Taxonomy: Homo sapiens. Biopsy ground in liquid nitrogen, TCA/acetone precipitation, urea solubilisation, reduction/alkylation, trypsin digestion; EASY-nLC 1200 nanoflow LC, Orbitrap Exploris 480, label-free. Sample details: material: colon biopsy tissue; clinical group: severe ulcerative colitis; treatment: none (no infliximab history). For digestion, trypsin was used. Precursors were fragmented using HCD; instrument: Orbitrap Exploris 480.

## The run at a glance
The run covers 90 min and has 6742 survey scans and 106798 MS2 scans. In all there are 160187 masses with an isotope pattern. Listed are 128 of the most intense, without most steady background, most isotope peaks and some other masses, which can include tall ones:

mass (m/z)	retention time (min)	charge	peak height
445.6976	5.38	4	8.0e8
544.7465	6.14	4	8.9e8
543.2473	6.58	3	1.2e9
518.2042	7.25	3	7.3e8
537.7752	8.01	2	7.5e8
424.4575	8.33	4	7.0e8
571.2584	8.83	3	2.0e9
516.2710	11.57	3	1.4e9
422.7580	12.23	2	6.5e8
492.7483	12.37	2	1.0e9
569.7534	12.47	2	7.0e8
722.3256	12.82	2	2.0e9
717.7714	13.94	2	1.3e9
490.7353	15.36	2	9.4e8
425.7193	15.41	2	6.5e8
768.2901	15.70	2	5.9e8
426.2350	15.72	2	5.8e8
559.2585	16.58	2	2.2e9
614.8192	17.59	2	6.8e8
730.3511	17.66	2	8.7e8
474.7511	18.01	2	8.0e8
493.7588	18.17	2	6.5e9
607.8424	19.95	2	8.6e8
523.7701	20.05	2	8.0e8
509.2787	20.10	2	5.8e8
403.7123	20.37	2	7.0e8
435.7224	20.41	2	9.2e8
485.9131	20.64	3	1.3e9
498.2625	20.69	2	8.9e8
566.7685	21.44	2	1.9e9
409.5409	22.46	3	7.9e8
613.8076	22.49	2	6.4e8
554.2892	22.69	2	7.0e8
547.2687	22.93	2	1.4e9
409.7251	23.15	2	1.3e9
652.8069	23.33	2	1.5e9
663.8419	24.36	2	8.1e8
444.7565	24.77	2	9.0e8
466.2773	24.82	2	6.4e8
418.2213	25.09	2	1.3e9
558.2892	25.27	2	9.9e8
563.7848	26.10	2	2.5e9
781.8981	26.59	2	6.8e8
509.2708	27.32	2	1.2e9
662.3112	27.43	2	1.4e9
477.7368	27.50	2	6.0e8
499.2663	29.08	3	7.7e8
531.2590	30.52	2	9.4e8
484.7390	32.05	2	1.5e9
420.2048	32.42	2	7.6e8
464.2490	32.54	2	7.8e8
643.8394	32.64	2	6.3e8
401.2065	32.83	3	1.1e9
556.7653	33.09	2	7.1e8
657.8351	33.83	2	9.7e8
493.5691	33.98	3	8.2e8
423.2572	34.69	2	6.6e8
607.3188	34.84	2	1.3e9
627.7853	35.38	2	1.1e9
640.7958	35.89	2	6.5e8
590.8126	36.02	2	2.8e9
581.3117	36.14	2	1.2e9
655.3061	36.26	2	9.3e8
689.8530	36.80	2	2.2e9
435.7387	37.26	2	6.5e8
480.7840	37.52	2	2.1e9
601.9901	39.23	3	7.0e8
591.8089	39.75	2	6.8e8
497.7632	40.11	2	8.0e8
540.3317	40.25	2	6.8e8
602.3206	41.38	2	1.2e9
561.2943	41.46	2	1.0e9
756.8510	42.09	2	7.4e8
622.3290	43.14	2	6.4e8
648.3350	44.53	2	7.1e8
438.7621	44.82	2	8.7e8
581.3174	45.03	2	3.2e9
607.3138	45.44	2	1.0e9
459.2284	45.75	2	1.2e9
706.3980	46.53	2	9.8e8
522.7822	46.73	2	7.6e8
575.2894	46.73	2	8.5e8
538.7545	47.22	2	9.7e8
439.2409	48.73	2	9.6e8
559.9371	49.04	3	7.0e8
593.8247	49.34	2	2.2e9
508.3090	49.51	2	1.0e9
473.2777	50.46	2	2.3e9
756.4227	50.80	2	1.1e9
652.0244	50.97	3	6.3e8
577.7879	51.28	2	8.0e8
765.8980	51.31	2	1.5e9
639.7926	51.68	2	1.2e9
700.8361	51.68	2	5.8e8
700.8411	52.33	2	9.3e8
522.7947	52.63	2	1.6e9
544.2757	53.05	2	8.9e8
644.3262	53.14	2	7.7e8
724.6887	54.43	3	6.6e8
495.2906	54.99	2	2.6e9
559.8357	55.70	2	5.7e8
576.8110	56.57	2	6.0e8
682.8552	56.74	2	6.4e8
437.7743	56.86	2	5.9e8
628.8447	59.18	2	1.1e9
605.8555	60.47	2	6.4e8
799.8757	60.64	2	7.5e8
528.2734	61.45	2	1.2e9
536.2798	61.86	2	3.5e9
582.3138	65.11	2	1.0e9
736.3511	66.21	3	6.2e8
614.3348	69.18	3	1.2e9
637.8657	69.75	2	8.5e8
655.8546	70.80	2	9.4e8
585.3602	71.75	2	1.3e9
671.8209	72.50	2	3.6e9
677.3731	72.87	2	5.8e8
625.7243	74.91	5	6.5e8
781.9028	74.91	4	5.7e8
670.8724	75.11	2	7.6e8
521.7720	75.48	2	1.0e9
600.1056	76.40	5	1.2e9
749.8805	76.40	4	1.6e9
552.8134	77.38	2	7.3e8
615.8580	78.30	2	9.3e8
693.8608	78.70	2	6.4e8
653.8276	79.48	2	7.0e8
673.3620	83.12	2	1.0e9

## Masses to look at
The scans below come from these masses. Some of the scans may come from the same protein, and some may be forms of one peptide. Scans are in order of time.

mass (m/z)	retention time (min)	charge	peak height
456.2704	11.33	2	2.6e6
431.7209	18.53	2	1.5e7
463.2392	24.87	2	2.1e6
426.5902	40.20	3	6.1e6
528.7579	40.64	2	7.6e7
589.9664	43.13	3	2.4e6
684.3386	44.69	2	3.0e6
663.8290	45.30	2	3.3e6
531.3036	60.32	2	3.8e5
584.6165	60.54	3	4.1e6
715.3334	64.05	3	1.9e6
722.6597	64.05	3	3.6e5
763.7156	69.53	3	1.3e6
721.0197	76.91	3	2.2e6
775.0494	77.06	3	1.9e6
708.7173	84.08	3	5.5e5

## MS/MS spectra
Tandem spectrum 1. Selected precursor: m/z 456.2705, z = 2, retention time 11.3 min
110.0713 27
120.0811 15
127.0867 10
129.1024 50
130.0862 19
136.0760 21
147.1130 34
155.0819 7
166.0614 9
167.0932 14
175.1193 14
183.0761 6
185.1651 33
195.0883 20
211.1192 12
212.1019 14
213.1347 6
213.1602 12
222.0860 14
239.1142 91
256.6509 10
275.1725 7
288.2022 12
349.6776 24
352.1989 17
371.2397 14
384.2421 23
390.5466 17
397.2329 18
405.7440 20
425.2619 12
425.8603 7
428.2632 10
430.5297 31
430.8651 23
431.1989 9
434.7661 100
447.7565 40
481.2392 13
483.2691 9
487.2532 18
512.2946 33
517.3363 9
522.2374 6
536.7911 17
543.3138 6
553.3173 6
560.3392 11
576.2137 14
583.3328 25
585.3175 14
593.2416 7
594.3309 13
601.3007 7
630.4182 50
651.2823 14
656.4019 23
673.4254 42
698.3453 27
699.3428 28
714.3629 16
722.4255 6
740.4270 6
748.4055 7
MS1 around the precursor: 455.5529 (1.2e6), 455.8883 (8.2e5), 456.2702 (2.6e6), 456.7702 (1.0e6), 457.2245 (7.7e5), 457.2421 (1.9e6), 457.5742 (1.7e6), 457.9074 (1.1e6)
Suggested sequence: THLELK[+43.0058]K
Posterior probability: 90%
Other possibilities: none close
From: Allograft inflammatory factor 1 (AIF1, P55008)
Fragment ions: 147.1130 is y1 | 560.3392 is y4 | 673.4254 is y5 | 405.7440 is y6^2 | 239.1142 is b2 | 352.1989 is b3 | 481.2392 is b4 | 594.3309 is b5 | 129.1024 is y1-H2O | 130.0862 is y1-NH3 | 543.3138 is y4-NH3 | 656.4019 is y5-NH3 | 397.2329 is y6-NH3^2 | 748.4055 is b6-NH3 | 211.1192 is a2 | 447.7565 is prec-NH3^2 | 110.0713 is immonium H

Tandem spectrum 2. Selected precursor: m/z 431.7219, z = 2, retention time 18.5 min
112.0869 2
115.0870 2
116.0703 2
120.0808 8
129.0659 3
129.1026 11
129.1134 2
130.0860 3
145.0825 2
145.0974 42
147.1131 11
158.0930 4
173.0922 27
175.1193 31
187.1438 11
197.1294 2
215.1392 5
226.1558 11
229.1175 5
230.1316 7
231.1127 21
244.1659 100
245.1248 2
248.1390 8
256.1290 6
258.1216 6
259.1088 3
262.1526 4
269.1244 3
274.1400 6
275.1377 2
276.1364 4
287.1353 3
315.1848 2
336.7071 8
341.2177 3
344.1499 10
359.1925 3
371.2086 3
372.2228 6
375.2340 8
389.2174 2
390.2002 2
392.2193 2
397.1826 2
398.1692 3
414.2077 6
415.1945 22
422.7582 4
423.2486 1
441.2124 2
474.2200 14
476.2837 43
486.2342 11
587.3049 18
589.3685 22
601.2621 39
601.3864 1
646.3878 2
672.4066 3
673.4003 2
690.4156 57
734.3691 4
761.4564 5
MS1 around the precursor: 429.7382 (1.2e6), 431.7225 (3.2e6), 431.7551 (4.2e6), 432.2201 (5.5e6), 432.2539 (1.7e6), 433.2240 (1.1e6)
Suggested sequence: QFLDDPK
Posterior probability: 99%
Other possibilities: none close
From: Allograft inflammatory factor 1 (AIF1, P55008)
Fragment ions: 147.1131 is y1 | 244.1659 is y2 | 359.1925 is y3 | 474.2200 is y4 | 587.3049 is y5 | 734.3691 is y6 | 276.1364 is b2 | 389.2174 is b3 | 129.1026 is y1-H2O | 130.0860 is y1-NH3 | 226.1558 is y2-H2O | 258.1216 is b2-H2O | 259.1088 is b2-NH3 | 371.2086 is b3-H2O | 486.2342 is b4-H2O | 601.2621 is b5-H2O | 248.1390 is a2 | 120.0808 is immonium F

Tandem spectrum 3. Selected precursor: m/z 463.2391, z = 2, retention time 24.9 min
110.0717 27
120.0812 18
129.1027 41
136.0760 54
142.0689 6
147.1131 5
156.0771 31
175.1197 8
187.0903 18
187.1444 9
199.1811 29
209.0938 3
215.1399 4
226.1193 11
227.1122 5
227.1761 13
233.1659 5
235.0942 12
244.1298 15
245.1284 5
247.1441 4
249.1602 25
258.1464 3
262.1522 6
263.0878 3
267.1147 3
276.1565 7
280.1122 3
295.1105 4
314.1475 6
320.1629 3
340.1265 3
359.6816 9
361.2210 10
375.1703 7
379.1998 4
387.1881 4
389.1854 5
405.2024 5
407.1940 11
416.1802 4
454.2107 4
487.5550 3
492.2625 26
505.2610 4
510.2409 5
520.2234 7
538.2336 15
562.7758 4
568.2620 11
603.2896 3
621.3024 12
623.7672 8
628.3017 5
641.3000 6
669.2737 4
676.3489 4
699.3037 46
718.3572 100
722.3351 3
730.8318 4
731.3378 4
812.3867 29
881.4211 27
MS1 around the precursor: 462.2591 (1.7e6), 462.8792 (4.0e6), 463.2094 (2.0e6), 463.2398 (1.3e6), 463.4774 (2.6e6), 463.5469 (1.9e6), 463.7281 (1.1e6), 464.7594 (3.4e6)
Suggested sequence: ILMYEEK
Posterior probability: 99%
Other possibilities: none close
From: Allograft inflammatory factor 1 (AIF1, P55008)
Fragment ions: 147.1131 is y1 | 276.1565 is y2 | 405.2024 is y3 | 568.2620 is y4 | 699.3037 is y5 | 812.3867 is y6 | 227.1761 is b2 | 129.1027 is y1-H2O | 258.1464 is y2-H2O | 387.1881 is y3-H2O | 199.1811 is a2 | 136.0760 is immonium Y

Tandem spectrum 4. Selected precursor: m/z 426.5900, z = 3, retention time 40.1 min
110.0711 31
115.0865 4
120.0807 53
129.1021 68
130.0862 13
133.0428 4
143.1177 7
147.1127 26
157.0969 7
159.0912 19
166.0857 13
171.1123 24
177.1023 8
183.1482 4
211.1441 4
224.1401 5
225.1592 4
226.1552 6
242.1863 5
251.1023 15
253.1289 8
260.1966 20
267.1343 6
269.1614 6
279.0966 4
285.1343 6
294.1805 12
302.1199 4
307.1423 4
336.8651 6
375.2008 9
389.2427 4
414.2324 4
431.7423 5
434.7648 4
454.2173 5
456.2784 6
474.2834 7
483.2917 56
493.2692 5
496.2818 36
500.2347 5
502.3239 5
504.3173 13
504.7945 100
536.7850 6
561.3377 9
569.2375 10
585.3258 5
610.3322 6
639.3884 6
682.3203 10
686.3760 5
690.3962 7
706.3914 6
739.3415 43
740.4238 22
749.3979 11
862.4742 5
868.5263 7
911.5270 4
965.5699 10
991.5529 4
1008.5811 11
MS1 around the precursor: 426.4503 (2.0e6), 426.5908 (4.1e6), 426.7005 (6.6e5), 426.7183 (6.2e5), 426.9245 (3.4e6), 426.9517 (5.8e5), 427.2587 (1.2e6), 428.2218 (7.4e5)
Suggested sequence: LGVPK[+43.0058]THLELK
Posterior probability: 70%
Other possibilities: [+43.0058]-LGVPKTHLELK 15%; other 15%
The fragments leave the site open.
From: Allograft inflammatory factor 1 (AIF1, P55008)
Fragment ions (best match): 147.1127 is y1 | 260.1966 is y2 | 389.2427 is y3 | 502.3239 is y4 | 740.4238 is y6 | 911.5270 is y7 | 1008.5811 is y8 | 504.7945 is y8^2 | 336.8651 is y8^3 | 171.1123 is b2 | 639.3884 is b6 | 129.1021 is y1-H2O | 130.0862 is y1-NH3 | 991.5529 is y8-NH3 | 496.2818 is y8-NH3^2 | 143.1177 is a2 | 242.1863 is a3 | 749.3979 is internal PK[+43.0058]THLE | 110.0711 is immonium H

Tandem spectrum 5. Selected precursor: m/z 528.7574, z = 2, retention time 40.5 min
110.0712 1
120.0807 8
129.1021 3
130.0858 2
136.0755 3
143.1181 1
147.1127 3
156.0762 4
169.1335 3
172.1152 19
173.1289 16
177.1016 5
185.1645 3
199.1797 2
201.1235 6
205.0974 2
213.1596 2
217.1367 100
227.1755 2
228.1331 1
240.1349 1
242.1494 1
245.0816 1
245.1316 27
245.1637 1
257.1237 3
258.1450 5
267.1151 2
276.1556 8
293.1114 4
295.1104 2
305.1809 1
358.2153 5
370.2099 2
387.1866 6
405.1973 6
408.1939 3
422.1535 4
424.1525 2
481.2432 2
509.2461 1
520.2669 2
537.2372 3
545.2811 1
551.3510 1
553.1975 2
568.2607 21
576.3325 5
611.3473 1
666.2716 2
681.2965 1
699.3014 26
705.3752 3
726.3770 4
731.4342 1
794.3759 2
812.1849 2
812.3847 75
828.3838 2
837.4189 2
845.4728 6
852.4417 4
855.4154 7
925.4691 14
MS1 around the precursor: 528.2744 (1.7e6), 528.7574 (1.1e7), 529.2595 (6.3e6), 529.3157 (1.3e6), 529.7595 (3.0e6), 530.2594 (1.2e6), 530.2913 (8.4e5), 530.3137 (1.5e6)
Relative to scan 3, the neutral mass is about 131.04 Da heavier. Recurring here: scan 3's y1, y2, y3, y4, y5 and y6. Shifted by that mass: scan 3's b2 to 358.2153 (b3 here).
Suggested sequence: MILMYEEK
Posterior probability: 99%
Other possibilities: none close
From: Allograft inflammatory factor 1 (AIF1, P55008)
Fragment ions: 147.1127 is y1 | 276.1556 is y2 | 405.1973 is y3 | 568.2607 is y4 | 699.3014 is y5 | 812.3847 is y6 | 925.4691 is y7 | 245.1316 is b2 | 358.2153 is b3 | 129.1021 is y1-H2O | 130.0858 is y1-NH3 | 258.1450 is y2-H2O | 387.1866 is y3-H2O | 681.2965 is y5-H2O | 794.3759 is y6-H2O | 217.1367 is a2 | 199.1797 is internal IL-CO | 227.1755 is internal IL | 267.1151 is internal MY-CO | 293.1114 is internal YE | 295.1104 is internal MY | 408.1939 is internal LMY | 422.1535 is internal YEE | 424.1525 is internal MYE | 537.2372 is internal LMYE | 553.1975 is internal MYEE | 136.0755 is immonium Y

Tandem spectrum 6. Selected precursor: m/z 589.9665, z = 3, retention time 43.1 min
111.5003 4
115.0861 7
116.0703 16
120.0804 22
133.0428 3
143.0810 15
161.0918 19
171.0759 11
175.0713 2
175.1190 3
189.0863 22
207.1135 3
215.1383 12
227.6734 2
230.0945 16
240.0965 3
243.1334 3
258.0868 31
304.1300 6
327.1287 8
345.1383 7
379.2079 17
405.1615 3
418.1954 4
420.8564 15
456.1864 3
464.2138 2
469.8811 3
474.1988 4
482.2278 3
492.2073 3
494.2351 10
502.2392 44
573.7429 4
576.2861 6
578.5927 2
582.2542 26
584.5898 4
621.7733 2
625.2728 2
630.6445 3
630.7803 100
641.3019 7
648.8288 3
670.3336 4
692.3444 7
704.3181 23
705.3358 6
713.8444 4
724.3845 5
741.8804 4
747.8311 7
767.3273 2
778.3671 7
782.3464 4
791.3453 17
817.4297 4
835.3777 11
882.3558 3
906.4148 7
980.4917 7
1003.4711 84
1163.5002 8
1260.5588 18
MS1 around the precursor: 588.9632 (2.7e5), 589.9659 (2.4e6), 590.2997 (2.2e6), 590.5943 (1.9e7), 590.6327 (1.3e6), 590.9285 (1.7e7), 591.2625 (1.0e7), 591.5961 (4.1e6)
Suggested sequence: EIVSGMK[+43.0058]YIQHTYR
Posterior probability: 25%
Other possibilities: [+43.0058]-EIVSGMKYIQHTYR 5%; other 70%
The fragments leave the site open.
From: Rho GDP-dissociation inhibitor 1 (ARHGDIA, P52565), if the peptide is right
Fragment ions (best match): 175.1190 is y1 | 576.2861 is y4 | 817.4297 is y6 | 980.4917 is y7 | 670.3336 is y10^2 | 713.8444 is y11^2 | 243.1334 is b2 | 705.3358 is y11-NH3^2 | 215.1383 is a2

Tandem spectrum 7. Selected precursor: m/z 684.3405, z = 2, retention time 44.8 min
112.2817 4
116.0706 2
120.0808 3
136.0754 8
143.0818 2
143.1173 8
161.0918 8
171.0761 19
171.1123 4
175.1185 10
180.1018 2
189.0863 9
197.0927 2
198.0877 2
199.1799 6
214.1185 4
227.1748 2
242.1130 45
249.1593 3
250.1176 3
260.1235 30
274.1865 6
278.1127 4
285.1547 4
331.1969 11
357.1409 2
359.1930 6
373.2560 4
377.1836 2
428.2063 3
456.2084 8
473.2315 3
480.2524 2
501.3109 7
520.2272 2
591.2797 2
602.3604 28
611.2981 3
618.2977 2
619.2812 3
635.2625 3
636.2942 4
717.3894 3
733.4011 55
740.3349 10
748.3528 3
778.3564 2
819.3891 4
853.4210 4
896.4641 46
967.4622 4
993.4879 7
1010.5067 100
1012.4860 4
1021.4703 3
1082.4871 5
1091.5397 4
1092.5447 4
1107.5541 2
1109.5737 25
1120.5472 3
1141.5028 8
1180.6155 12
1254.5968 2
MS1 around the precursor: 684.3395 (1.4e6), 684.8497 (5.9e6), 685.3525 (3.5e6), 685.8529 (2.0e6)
Suggested sequence: IYSESAPSWLSK
Posterior probability: 55%
Other possibilities: other 45%
From: Golgi-associated kinase 1B (GASK1B, Q6UWH4), if the peptide is right
Fragment ions: 717.3894 is y6 | 359.1930 is y6^2 | 1091.5397 is y10 | 1254.5968 is y11 | 748.3528 is b7 | 1021.4703 is b9 | 619.2812 is y11-NH3^2 | 249.1593 is a2 | 136.0754 is immonium Y | 1092.5447 is y10 isotope

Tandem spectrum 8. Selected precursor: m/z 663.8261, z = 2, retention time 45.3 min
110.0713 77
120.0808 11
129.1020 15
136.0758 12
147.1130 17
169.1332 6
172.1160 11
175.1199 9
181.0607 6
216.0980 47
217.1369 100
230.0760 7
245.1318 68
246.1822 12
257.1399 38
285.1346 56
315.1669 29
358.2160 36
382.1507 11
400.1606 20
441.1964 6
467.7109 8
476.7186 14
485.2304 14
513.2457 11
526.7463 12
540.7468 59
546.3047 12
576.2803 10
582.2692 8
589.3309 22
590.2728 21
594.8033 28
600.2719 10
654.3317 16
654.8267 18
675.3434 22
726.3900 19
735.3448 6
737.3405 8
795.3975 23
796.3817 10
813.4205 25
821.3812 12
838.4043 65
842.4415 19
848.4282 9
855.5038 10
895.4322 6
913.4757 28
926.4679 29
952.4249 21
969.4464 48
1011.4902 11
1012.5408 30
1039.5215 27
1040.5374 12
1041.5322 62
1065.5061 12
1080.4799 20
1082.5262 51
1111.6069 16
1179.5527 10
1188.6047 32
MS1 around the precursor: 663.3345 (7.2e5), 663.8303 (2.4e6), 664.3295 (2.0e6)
Compared with scan 5, the neutral mass is about 270.14 Da heavier. The peaks in common include that scan's b2 and b3. Moved by the same mass: that scan's y2 to 546.3047 (y4 here), y3 to 675.3434 (y5 here), y4 to 838.4043 (y6 here), y5 to 969.4464 (y7 here), y6 to 1082.5262 (y8 here).
Suggested sequence: MILMYEEK[+43.0058]AR
Posterior probability: 85%
Other possibilities: other 15%
From: Allograft inflammatory factor 1 (AIF1, P55008)
Fragment ions: 175.1199 is y1 | 546.3047 is y4 | 675.3434 is y5 | 838.4043 is y6 | 969.4464 is y7 | 485.2304 is y7^2 | 1082.5262 is y8 | 245.1318 is b2 | 358.2160 is b3 | 821.3812 is y6-NH3 | 952.4249 is y7-NH3 | 476.7186 is y7-NH3^2 | 1065.5061 is y8-NH3 | 217.1369 is a2 | 654.8267 is prec-H2O^2 | 136.0758 is immonium Y

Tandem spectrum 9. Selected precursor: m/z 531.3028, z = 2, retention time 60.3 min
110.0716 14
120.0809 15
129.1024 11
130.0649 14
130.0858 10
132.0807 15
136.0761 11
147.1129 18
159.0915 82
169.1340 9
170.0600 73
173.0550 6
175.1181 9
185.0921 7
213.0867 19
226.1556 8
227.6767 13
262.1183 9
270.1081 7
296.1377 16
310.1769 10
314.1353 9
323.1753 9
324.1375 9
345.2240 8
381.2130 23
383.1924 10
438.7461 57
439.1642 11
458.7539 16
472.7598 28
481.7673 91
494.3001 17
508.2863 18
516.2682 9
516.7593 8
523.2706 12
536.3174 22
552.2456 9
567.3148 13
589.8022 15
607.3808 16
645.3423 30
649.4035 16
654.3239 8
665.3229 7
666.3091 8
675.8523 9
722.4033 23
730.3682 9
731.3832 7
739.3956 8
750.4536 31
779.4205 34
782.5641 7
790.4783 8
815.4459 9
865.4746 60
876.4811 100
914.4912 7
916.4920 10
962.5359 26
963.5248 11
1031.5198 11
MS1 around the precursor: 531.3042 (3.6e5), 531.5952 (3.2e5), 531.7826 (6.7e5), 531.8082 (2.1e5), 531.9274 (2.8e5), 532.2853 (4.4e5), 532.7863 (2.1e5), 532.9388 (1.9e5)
Suggested sequence: VPDTLTFLR
Posterior probability: 99%
Other possibilities: none close
From: Myotubularin-related protein 11 (MTMR11, A4FU01)
Fragment ions: 175.1181 is y1 | 536.3174 is y4 | 649.4035 is y5 | 750.4536 is y6 | 865.4746 is y7 | 962.5359 is y8 | 481.7673 is y8^2 | 472.7598 is y8-H2O^2 | 169.1340 is a2 | 314.1353 is internal PDT | 120.0809 is immonium F
Likely also present: WPGDILAYK (2+, m/z 531.78): 147.1129 is y1 | 310.1769 is y2 | 381.2130 is y3 | 607.3808 is y5 | 722.4033 is y6 | 876.4811 is y8

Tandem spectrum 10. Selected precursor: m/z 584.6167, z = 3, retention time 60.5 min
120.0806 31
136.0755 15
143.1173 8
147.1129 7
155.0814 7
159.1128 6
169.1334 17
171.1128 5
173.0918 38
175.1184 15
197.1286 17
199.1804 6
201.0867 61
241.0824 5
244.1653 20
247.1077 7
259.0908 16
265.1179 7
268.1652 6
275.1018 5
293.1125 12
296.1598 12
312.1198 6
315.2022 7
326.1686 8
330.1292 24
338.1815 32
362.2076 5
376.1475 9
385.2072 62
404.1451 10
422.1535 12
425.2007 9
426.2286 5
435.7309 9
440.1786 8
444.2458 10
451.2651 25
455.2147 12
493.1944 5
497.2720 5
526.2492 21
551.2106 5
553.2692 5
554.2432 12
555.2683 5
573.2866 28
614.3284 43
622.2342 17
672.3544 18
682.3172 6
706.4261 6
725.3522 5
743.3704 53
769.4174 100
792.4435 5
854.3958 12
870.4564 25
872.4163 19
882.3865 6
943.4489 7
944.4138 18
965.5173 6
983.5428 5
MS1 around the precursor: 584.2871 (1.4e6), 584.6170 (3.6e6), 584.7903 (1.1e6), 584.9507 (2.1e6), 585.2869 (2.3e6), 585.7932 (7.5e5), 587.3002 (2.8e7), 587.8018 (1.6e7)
Suggested sequence: AEEYEFLTPVEEAPK
Posterior probability: 99%
Other possibilities: none close
From: Rho GDP-dissociation inhibitor 1 (ARHGDIA, P52565)
Fragment ions: 147.1129 is y1 | 244.1653 is y2 | 315.2022 is y3 | 444.2458 is y4 | 573.2866 is y5 | 672.3544 is y6 | 385.2072 is y7^2 | 870.4564 is y8 | 435.7309 is y8^2 | 983.5428 is y9 | 201.0867 is b2 | 330.1292 is b3 | 493.1944 is b4 | 622.2342 is b5 | 882.3865 is b7 | 312.1198 is b3-H2O | 173.0918 is a2 | 854.3958 is a7 | 169.1334 is internal PV-CO | 197.1286 is internal PV | 241.0824 is internal EE-H2O | 259.0908 is internal EE | 265.1179 is internal EY-CO | 275.1018 is internal EY-H2O | 293.1125 is internal EY | 326.1686 is internal PVE | 362.2076 is internal FLT | 404.1451 is internal EEY-H2O | 422.1535 is internal EEY | 440.1786 is internal YEF | 455.2147 is internal PVEE | 526.2492 is internal PVEEA | 553.2692 is internal YEFL | 120.0806 is immonium F | 136.0755 is immonium Y

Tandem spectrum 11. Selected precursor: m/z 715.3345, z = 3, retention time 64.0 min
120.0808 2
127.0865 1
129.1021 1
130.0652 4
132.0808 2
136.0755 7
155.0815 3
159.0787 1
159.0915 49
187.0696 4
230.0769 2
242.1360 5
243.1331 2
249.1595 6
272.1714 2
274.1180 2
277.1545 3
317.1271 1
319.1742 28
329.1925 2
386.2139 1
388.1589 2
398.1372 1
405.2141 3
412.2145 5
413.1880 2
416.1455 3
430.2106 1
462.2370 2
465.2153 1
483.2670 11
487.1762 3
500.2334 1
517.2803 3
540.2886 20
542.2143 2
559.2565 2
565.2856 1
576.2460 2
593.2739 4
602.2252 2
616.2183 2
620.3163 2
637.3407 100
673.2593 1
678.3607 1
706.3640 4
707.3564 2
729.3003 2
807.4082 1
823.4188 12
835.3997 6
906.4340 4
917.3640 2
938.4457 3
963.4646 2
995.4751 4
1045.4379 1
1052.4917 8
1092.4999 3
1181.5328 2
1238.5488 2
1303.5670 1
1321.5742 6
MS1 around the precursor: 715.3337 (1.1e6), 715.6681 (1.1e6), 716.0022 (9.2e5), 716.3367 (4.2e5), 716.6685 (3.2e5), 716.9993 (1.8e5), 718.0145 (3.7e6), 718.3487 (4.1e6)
Suggested sequence: YLQGMLEAGEGGDWPGPGGPR
Posterior probability: 99%
Other possibilities: none close
From: PDZ and LIM domain protein 4 (PDLIM4, P50479)
Fragment ions: 272.1714 is y2 | 329.1925 is y3 | 386.2139 is y4 | 483.2670 is y5 | 242.1360 is y5^2 | 540.2886 is y6 | 637.3407 is y7 | 319.1742 is y7^2 | 823.4188 is y8 | 412.2145 is y8^2 | 938.4457 is y9 | 995.4751 is y10 | 1052.4917 is y11 | 1181.5328 is y12 | 1238.5488 is y13 | 277.1545 is b2 | 405.2141 is b3 | 462.2370 is b4 | 593.2739 is b5 | 706.3640 is b6 | 835.3997 is b7 | 906.4340 is b8 | 963.4646 is b9 | 1092.4999 is b10 | 1321.5742 is b13 | 620.3163 is y7-NH3 | 576.2460 is b5-NH3 | 1303.5670 is b13-H2O | 249.1595 is a2 | 678.3607 is a6 | 807.4082 is a7 | 127.0865 is internal PG-CO | 155.0815 is internal PG | 187.0696 is internal GE | 230.0769 is internal GGD | 243.1331 is internal LE | 317.1271 is internal QGM | 430.2106 is internal LQGM | 136.0755 is immonium Y | 159.0915 is immonium W

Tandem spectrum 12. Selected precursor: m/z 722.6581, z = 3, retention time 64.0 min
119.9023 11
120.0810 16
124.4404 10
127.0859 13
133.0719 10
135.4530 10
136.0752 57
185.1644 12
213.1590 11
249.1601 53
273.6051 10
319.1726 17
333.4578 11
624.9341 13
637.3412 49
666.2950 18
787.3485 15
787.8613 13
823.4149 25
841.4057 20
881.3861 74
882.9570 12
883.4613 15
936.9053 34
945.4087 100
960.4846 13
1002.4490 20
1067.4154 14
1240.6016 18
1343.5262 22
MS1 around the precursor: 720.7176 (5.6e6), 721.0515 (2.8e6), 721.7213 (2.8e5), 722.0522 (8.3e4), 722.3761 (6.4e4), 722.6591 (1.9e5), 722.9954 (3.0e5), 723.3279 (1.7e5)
Suggested sequence: YLQGMLEAGEGGDWPGPGGPR with a sodium ion in place of a proton (+21.982 Da) (unlocalised)
Posterior probability: 40%
Other possibilities: other 60%
From: PDZ and LIM domain protein 4 (PDLIM4, P50479), if the peptide is right
Fragment ions: 637.3412 is y7 | 319.1726 is y7^2 | 823.4149 is y8 | 787.3485 is y16^2 | 881.3861 is y18^2 | 945.4087 is y19^2 | 936.9053 is y19-NH3^2 | 249.1601 is a2 | 136.0752 is immonium Y

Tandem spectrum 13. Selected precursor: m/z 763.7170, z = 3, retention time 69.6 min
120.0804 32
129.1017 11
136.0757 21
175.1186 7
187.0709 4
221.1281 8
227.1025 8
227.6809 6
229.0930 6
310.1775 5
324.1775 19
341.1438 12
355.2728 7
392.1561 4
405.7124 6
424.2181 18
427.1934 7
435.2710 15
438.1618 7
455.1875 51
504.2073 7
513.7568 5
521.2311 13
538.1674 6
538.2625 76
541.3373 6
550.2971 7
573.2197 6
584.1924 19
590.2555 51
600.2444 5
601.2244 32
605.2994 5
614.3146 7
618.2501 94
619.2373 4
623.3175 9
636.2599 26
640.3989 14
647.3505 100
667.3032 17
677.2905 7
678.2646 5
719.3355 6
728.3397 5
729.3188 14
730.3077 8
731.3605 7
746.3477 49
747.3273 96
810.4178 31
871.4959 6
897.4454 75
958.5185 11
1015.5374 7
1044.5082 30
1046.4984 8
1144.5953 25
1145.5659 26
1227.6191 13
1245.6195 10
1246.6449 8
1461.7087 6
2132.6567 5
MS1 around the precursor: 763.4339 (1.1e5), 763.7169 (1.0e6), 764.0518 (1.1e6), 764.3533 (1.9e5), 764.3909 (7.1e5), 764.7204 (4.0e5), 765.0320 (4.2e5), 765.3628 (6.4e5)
Suggested sequence: KLIGEVSSGSGETFSYPDFLR
Posterior probability: 99%
Other possibilities: none close
From: Allograft inflammatory factor 1 (AIF1, P55008)
Fragment ions: 175.1186 is y1 | 435.2710 is y3 | 550.2971 is y4 | 647.3505 is y5 | 324.1775 is y5^2 | 810.4178 is y6 | 405.7124 is y6^2 | 897.4454 is y7 | 1044.5082 is y8 | 1145.5659 is y9 | 355.2728 is b3 | 541.3373 is b5 | 640.3989 is b6 | 871.4959 is b9 | 958.5185 is b10 | 1015.5374 is b11 | 1144.5953 is b12 | 1245.6195 is b13 | 623.3175 is b13^2 | 513.7568 is y8-H2O^2 | 1227.6191 is b13-H2O | 614.3146 is b13-H2O^2 | 1461.7087 is b15-H2O | 731.3605 is b15-H2O^2 | 187.0709 is internal GE | 120.0804 is immonium F | 136.0757 is immonium Y

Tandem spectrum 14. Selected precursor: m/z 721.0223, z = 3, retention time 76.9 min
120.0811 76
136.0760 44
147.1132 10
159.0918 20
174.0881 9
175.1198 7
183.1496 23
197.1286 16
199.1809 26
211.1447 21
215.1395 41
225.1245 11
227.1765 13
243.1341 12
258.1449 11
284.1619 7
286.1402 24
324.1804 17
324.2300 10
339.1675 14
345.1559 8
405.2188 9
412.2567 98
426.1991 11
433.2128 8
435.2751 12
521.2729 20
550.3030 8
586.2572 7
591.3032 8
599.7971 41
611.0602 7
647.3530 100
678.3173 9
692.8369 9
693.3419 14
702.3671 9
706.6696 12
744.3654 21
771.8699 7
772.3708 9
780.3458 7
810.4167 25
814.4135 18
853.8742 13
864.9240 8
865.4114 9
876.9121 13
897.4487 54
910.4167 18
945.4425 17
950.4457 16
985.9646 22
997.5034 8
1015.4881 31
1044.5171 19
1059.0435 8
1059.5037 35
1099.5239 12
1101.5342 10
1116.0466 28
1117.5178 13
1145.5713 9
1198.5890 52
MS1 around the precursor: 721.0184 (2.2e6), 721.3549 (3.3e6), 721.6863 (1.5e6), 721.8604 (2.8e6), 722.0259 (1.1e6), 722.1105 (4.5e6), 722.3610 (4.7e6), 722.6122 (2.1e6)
Against scan 13, this peptide measures about 128.08 Da lighter. Shared peaks include that scan's y3, y4, y5, y5^2, y6, y7, y8 and y9.
Suggested sequence: LIGEVSSGSGETFSYPDFLR
Posterior probability: 90%
Other possibilities: none close
From: Allograft inflammatory factor 1 (AIF1, P55008)
Fragment ions: 175.1198 is y1 | 435.2751 is y3 | 550.3030 is y4 | 647.3530 is y5 | 324.1804 is y5^2 | 810.4167 is y6 | 897.4487 is y7 | 1044.5171 is y8 | 1145.5713 is y9 | 227.1765 is b2 | 1015.4881 is y19-H2O^2 | 1099.5239 is b12-H2O | 199.1809 is a2 | 286.1402 is internal GEV | 120.0811 is immonium F | 136.0760 is immonium Y

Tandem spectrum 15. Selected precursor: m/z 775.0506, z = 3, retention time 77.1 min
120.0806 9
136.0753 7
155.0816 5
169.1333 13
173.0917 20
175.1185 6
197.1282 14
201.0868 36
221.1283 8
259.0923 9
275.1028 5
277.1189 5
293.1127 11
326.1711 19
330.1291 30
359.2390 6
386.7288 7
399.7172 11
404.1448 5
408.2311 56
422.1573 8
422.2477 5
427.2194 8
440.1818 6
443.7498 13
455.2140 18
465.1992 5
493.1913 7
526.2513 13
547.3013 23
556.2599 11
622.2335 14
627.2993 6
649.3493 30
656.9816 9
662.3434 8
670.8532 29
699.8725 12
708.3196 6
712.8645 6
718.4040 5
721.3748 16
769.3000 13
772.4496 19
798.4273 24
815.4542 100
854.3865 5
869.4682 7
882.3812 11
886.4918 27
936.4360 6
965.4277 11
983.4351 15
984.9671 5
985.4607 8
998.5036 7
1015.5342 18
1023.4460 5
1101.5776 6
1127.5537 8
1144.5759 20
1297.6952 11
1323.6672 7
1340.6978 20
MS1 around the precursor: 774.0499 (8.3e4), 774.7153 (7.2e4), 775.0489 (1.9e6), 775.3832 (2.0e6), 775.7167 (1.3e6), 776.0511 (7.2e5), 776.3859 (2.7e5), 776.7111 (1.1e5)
Compared with scan 10, this peptide measures about 571.30 Da heavier. Shared peaks include scan 10's b2, b3, b4, b5 and b7. Moved by the same mass: that scan's y1 to 718.4040 (y6 here), y2 to 815.4542 (y7 here), y3 to 886.4918 (y8 here), y4 to 1015.5342 (y9 here), y5 to 1144.5759 (y10 here).
Suggested sequence: AEEYEFLTPVEEAPK[+43.0058]GMLAR
Posterior probability: 90%
Other possibilities: none close
From: Rho GDP-dissociation inhibitor 1 (ARHGDIA, P52565)
Fragment ions: 175.1185 is y1 | 359.2390 is y3 | 547.3013 is y5 | 718.4040 is y6 | 815.4542 is y7 | 408.2311 is y7^2 | 886.4918 is y8 | 443.7498 is y8^2 | 1015.5342 is y9 | 1144.5759 is y10 | 1340.6978 is y12 | 670.8532 is y12^2 | 721.3748 is y13^2 | 201.0868 is b2 | 330.1291 is b3 | 493.1913 is b4 | 622.2335 is b5 | 769.3000 is b6 | 882.3812 is b7 | 983.4351 is b8 | 798.4273 is y7-NH3 | 399.7172 is y7-NH3^2 | 869.4682 is y8-NH3 | 998.5036 is y9-NH3 | 1127.5537 is y10-NH3 | 1323.6672 is y12-NH3 | 662.3434 is y12-NH3^2 | 712.8645 is y13-NH3^2 | 965.4277 is b8-H2O | 173.0917 is a2 | 465.1992 is a4 | 854.3865 is a7 | 169.1333 is internal PV-CO | 197.1282 is internal PV | 259.0923 is internal EE | 275.1028 is internal EY-H2O | 277.1189 is internal EF | 293.1127 is internal EY | 326.1711 is internal PVE | 404.1448 is internal EEY-H2O | 422.1573 is internal EEY | 427.2194 is internal TPVE | 440.1818 is internal YEF | 455.2140 is internal PVEE | 526.2513 is internal PVEEA | 120.0806 is immonium F | 136.0753 is immonium Y

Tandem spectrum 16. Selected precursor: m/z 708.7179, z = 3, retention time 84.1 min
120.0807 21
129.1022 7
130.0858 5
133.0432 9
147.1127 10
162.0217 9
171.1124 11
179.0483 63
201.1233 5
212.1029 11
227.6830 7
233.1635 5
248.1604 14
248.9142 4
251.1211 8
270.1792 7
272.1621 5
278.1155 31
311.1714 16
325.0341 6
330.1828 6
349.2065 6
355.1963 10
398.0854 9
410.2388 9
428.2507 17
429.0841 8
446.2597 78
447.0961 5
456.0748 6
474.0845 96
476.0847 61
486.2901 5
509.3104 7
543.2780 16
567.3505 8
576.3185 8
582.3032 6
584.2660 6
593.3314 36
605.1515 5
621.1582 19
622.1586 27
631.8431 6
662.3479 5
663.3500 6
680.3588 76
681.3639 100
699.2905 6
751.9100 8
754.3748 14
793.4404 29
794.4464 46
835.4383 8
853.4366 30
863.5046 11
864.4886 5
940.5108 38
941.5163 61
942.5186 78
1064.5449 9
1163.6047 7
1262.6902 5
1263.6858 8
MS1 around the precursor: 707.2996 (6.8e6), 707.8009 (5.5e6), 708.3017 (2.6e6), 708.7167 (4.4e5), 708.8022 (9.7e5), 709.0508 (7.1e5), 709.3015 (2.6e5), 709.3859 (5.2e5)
Suggested sequence: VAVSADPNVPNVVVTGLTLVC[+57.0215]
Posterior probability: 99%
Other possibilities: none close
From: Rho GDP-dissociation inhibitor 1 (ARHGDIA, P52565)
Fragment ions: 179.0483 is y1 | 278.1155 is y2 | 662.3479 is y6 | 171.1124 is b2 | 270.1792 is b3 | 428.2507 is b5 | 543.2780 is b6 | 754.3748 is b8 | 853.4366 is b9 | 1064.5449 is b11 | 1163.6047 is b12 | 1262.6902 is b13 | 410.2388 is b5-H2O | 835.4383 is b9-H2O | 133.0432 is immonium C(cam)

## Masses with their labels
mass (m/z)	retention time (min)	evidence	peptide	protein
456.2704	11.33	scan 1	THLELK[+43.0058]K	AIF1
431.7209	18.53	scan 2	QFLDDPK	AIF1
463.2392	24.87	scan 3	ILMYEEK	AIF1
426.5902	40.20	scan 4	LGVPK[+43.0058]THLELK (site uncertain)	AIF1
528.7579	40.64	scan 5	MILMYEEK	AIF1
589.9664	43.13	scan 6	EIVSGMK[+43.0058]YIQHTYR (only a guess)	ARHGDIA, if the peptide is right
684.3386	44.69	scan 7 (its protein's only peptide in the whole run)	IYSESAPSWLSK (uncertain)	GASK1B, if the peptide is right (rests on one peptide)
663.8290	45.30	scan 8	MILMYEEK[+43.0058]AR	AIF1
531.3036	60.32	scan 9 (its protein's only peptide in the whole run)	VPDTLTFLR	MTMR11 (rests on one peptide)
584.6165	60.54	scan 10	AEEYEFLTPVEEAPK	ARHGDIA
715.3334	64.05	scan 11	YLQGMLEAGEGGDWPGPGGPR	PDLIM4
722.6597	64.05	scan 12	YLQGMLEAGEGGDWPGPGGPR plus a sodium ion in place of a proton (+21.982 Da), site not determined (only a guess)	PDLIM4, if the peptide is right
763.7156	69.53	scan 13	KLIGEVSSGSGETFSYPDFLR	AIF1
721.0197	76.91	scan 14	LIGEVSSGSGETFSYPDFLR	AIF1
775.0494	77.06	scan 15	AEEYEFLTPVEEAPK[+43.0058]GMLAR	ARHGDIA
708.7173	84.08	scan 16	VAVSADPNVPNVVVTGLTLVC[+57.0215]	ARHGDIA

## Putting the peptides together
- Scans 1, 2, 3, 4, 5, 8, 13 and 14: 8 peptides of Allograft inflammatory factor 1 (AIF1, P55008). These scans cover residues 30-36, 77-108 and 120-129 of its 147 residues.
- Scans 10, 15 and 16: 3 peptides of Rho GDP-dissociation inhibitor 1 (ARHGDIA, P52565). These scans cover residues 59-79 and 153-172 of its 204 residues. Scan 6 may belong here too.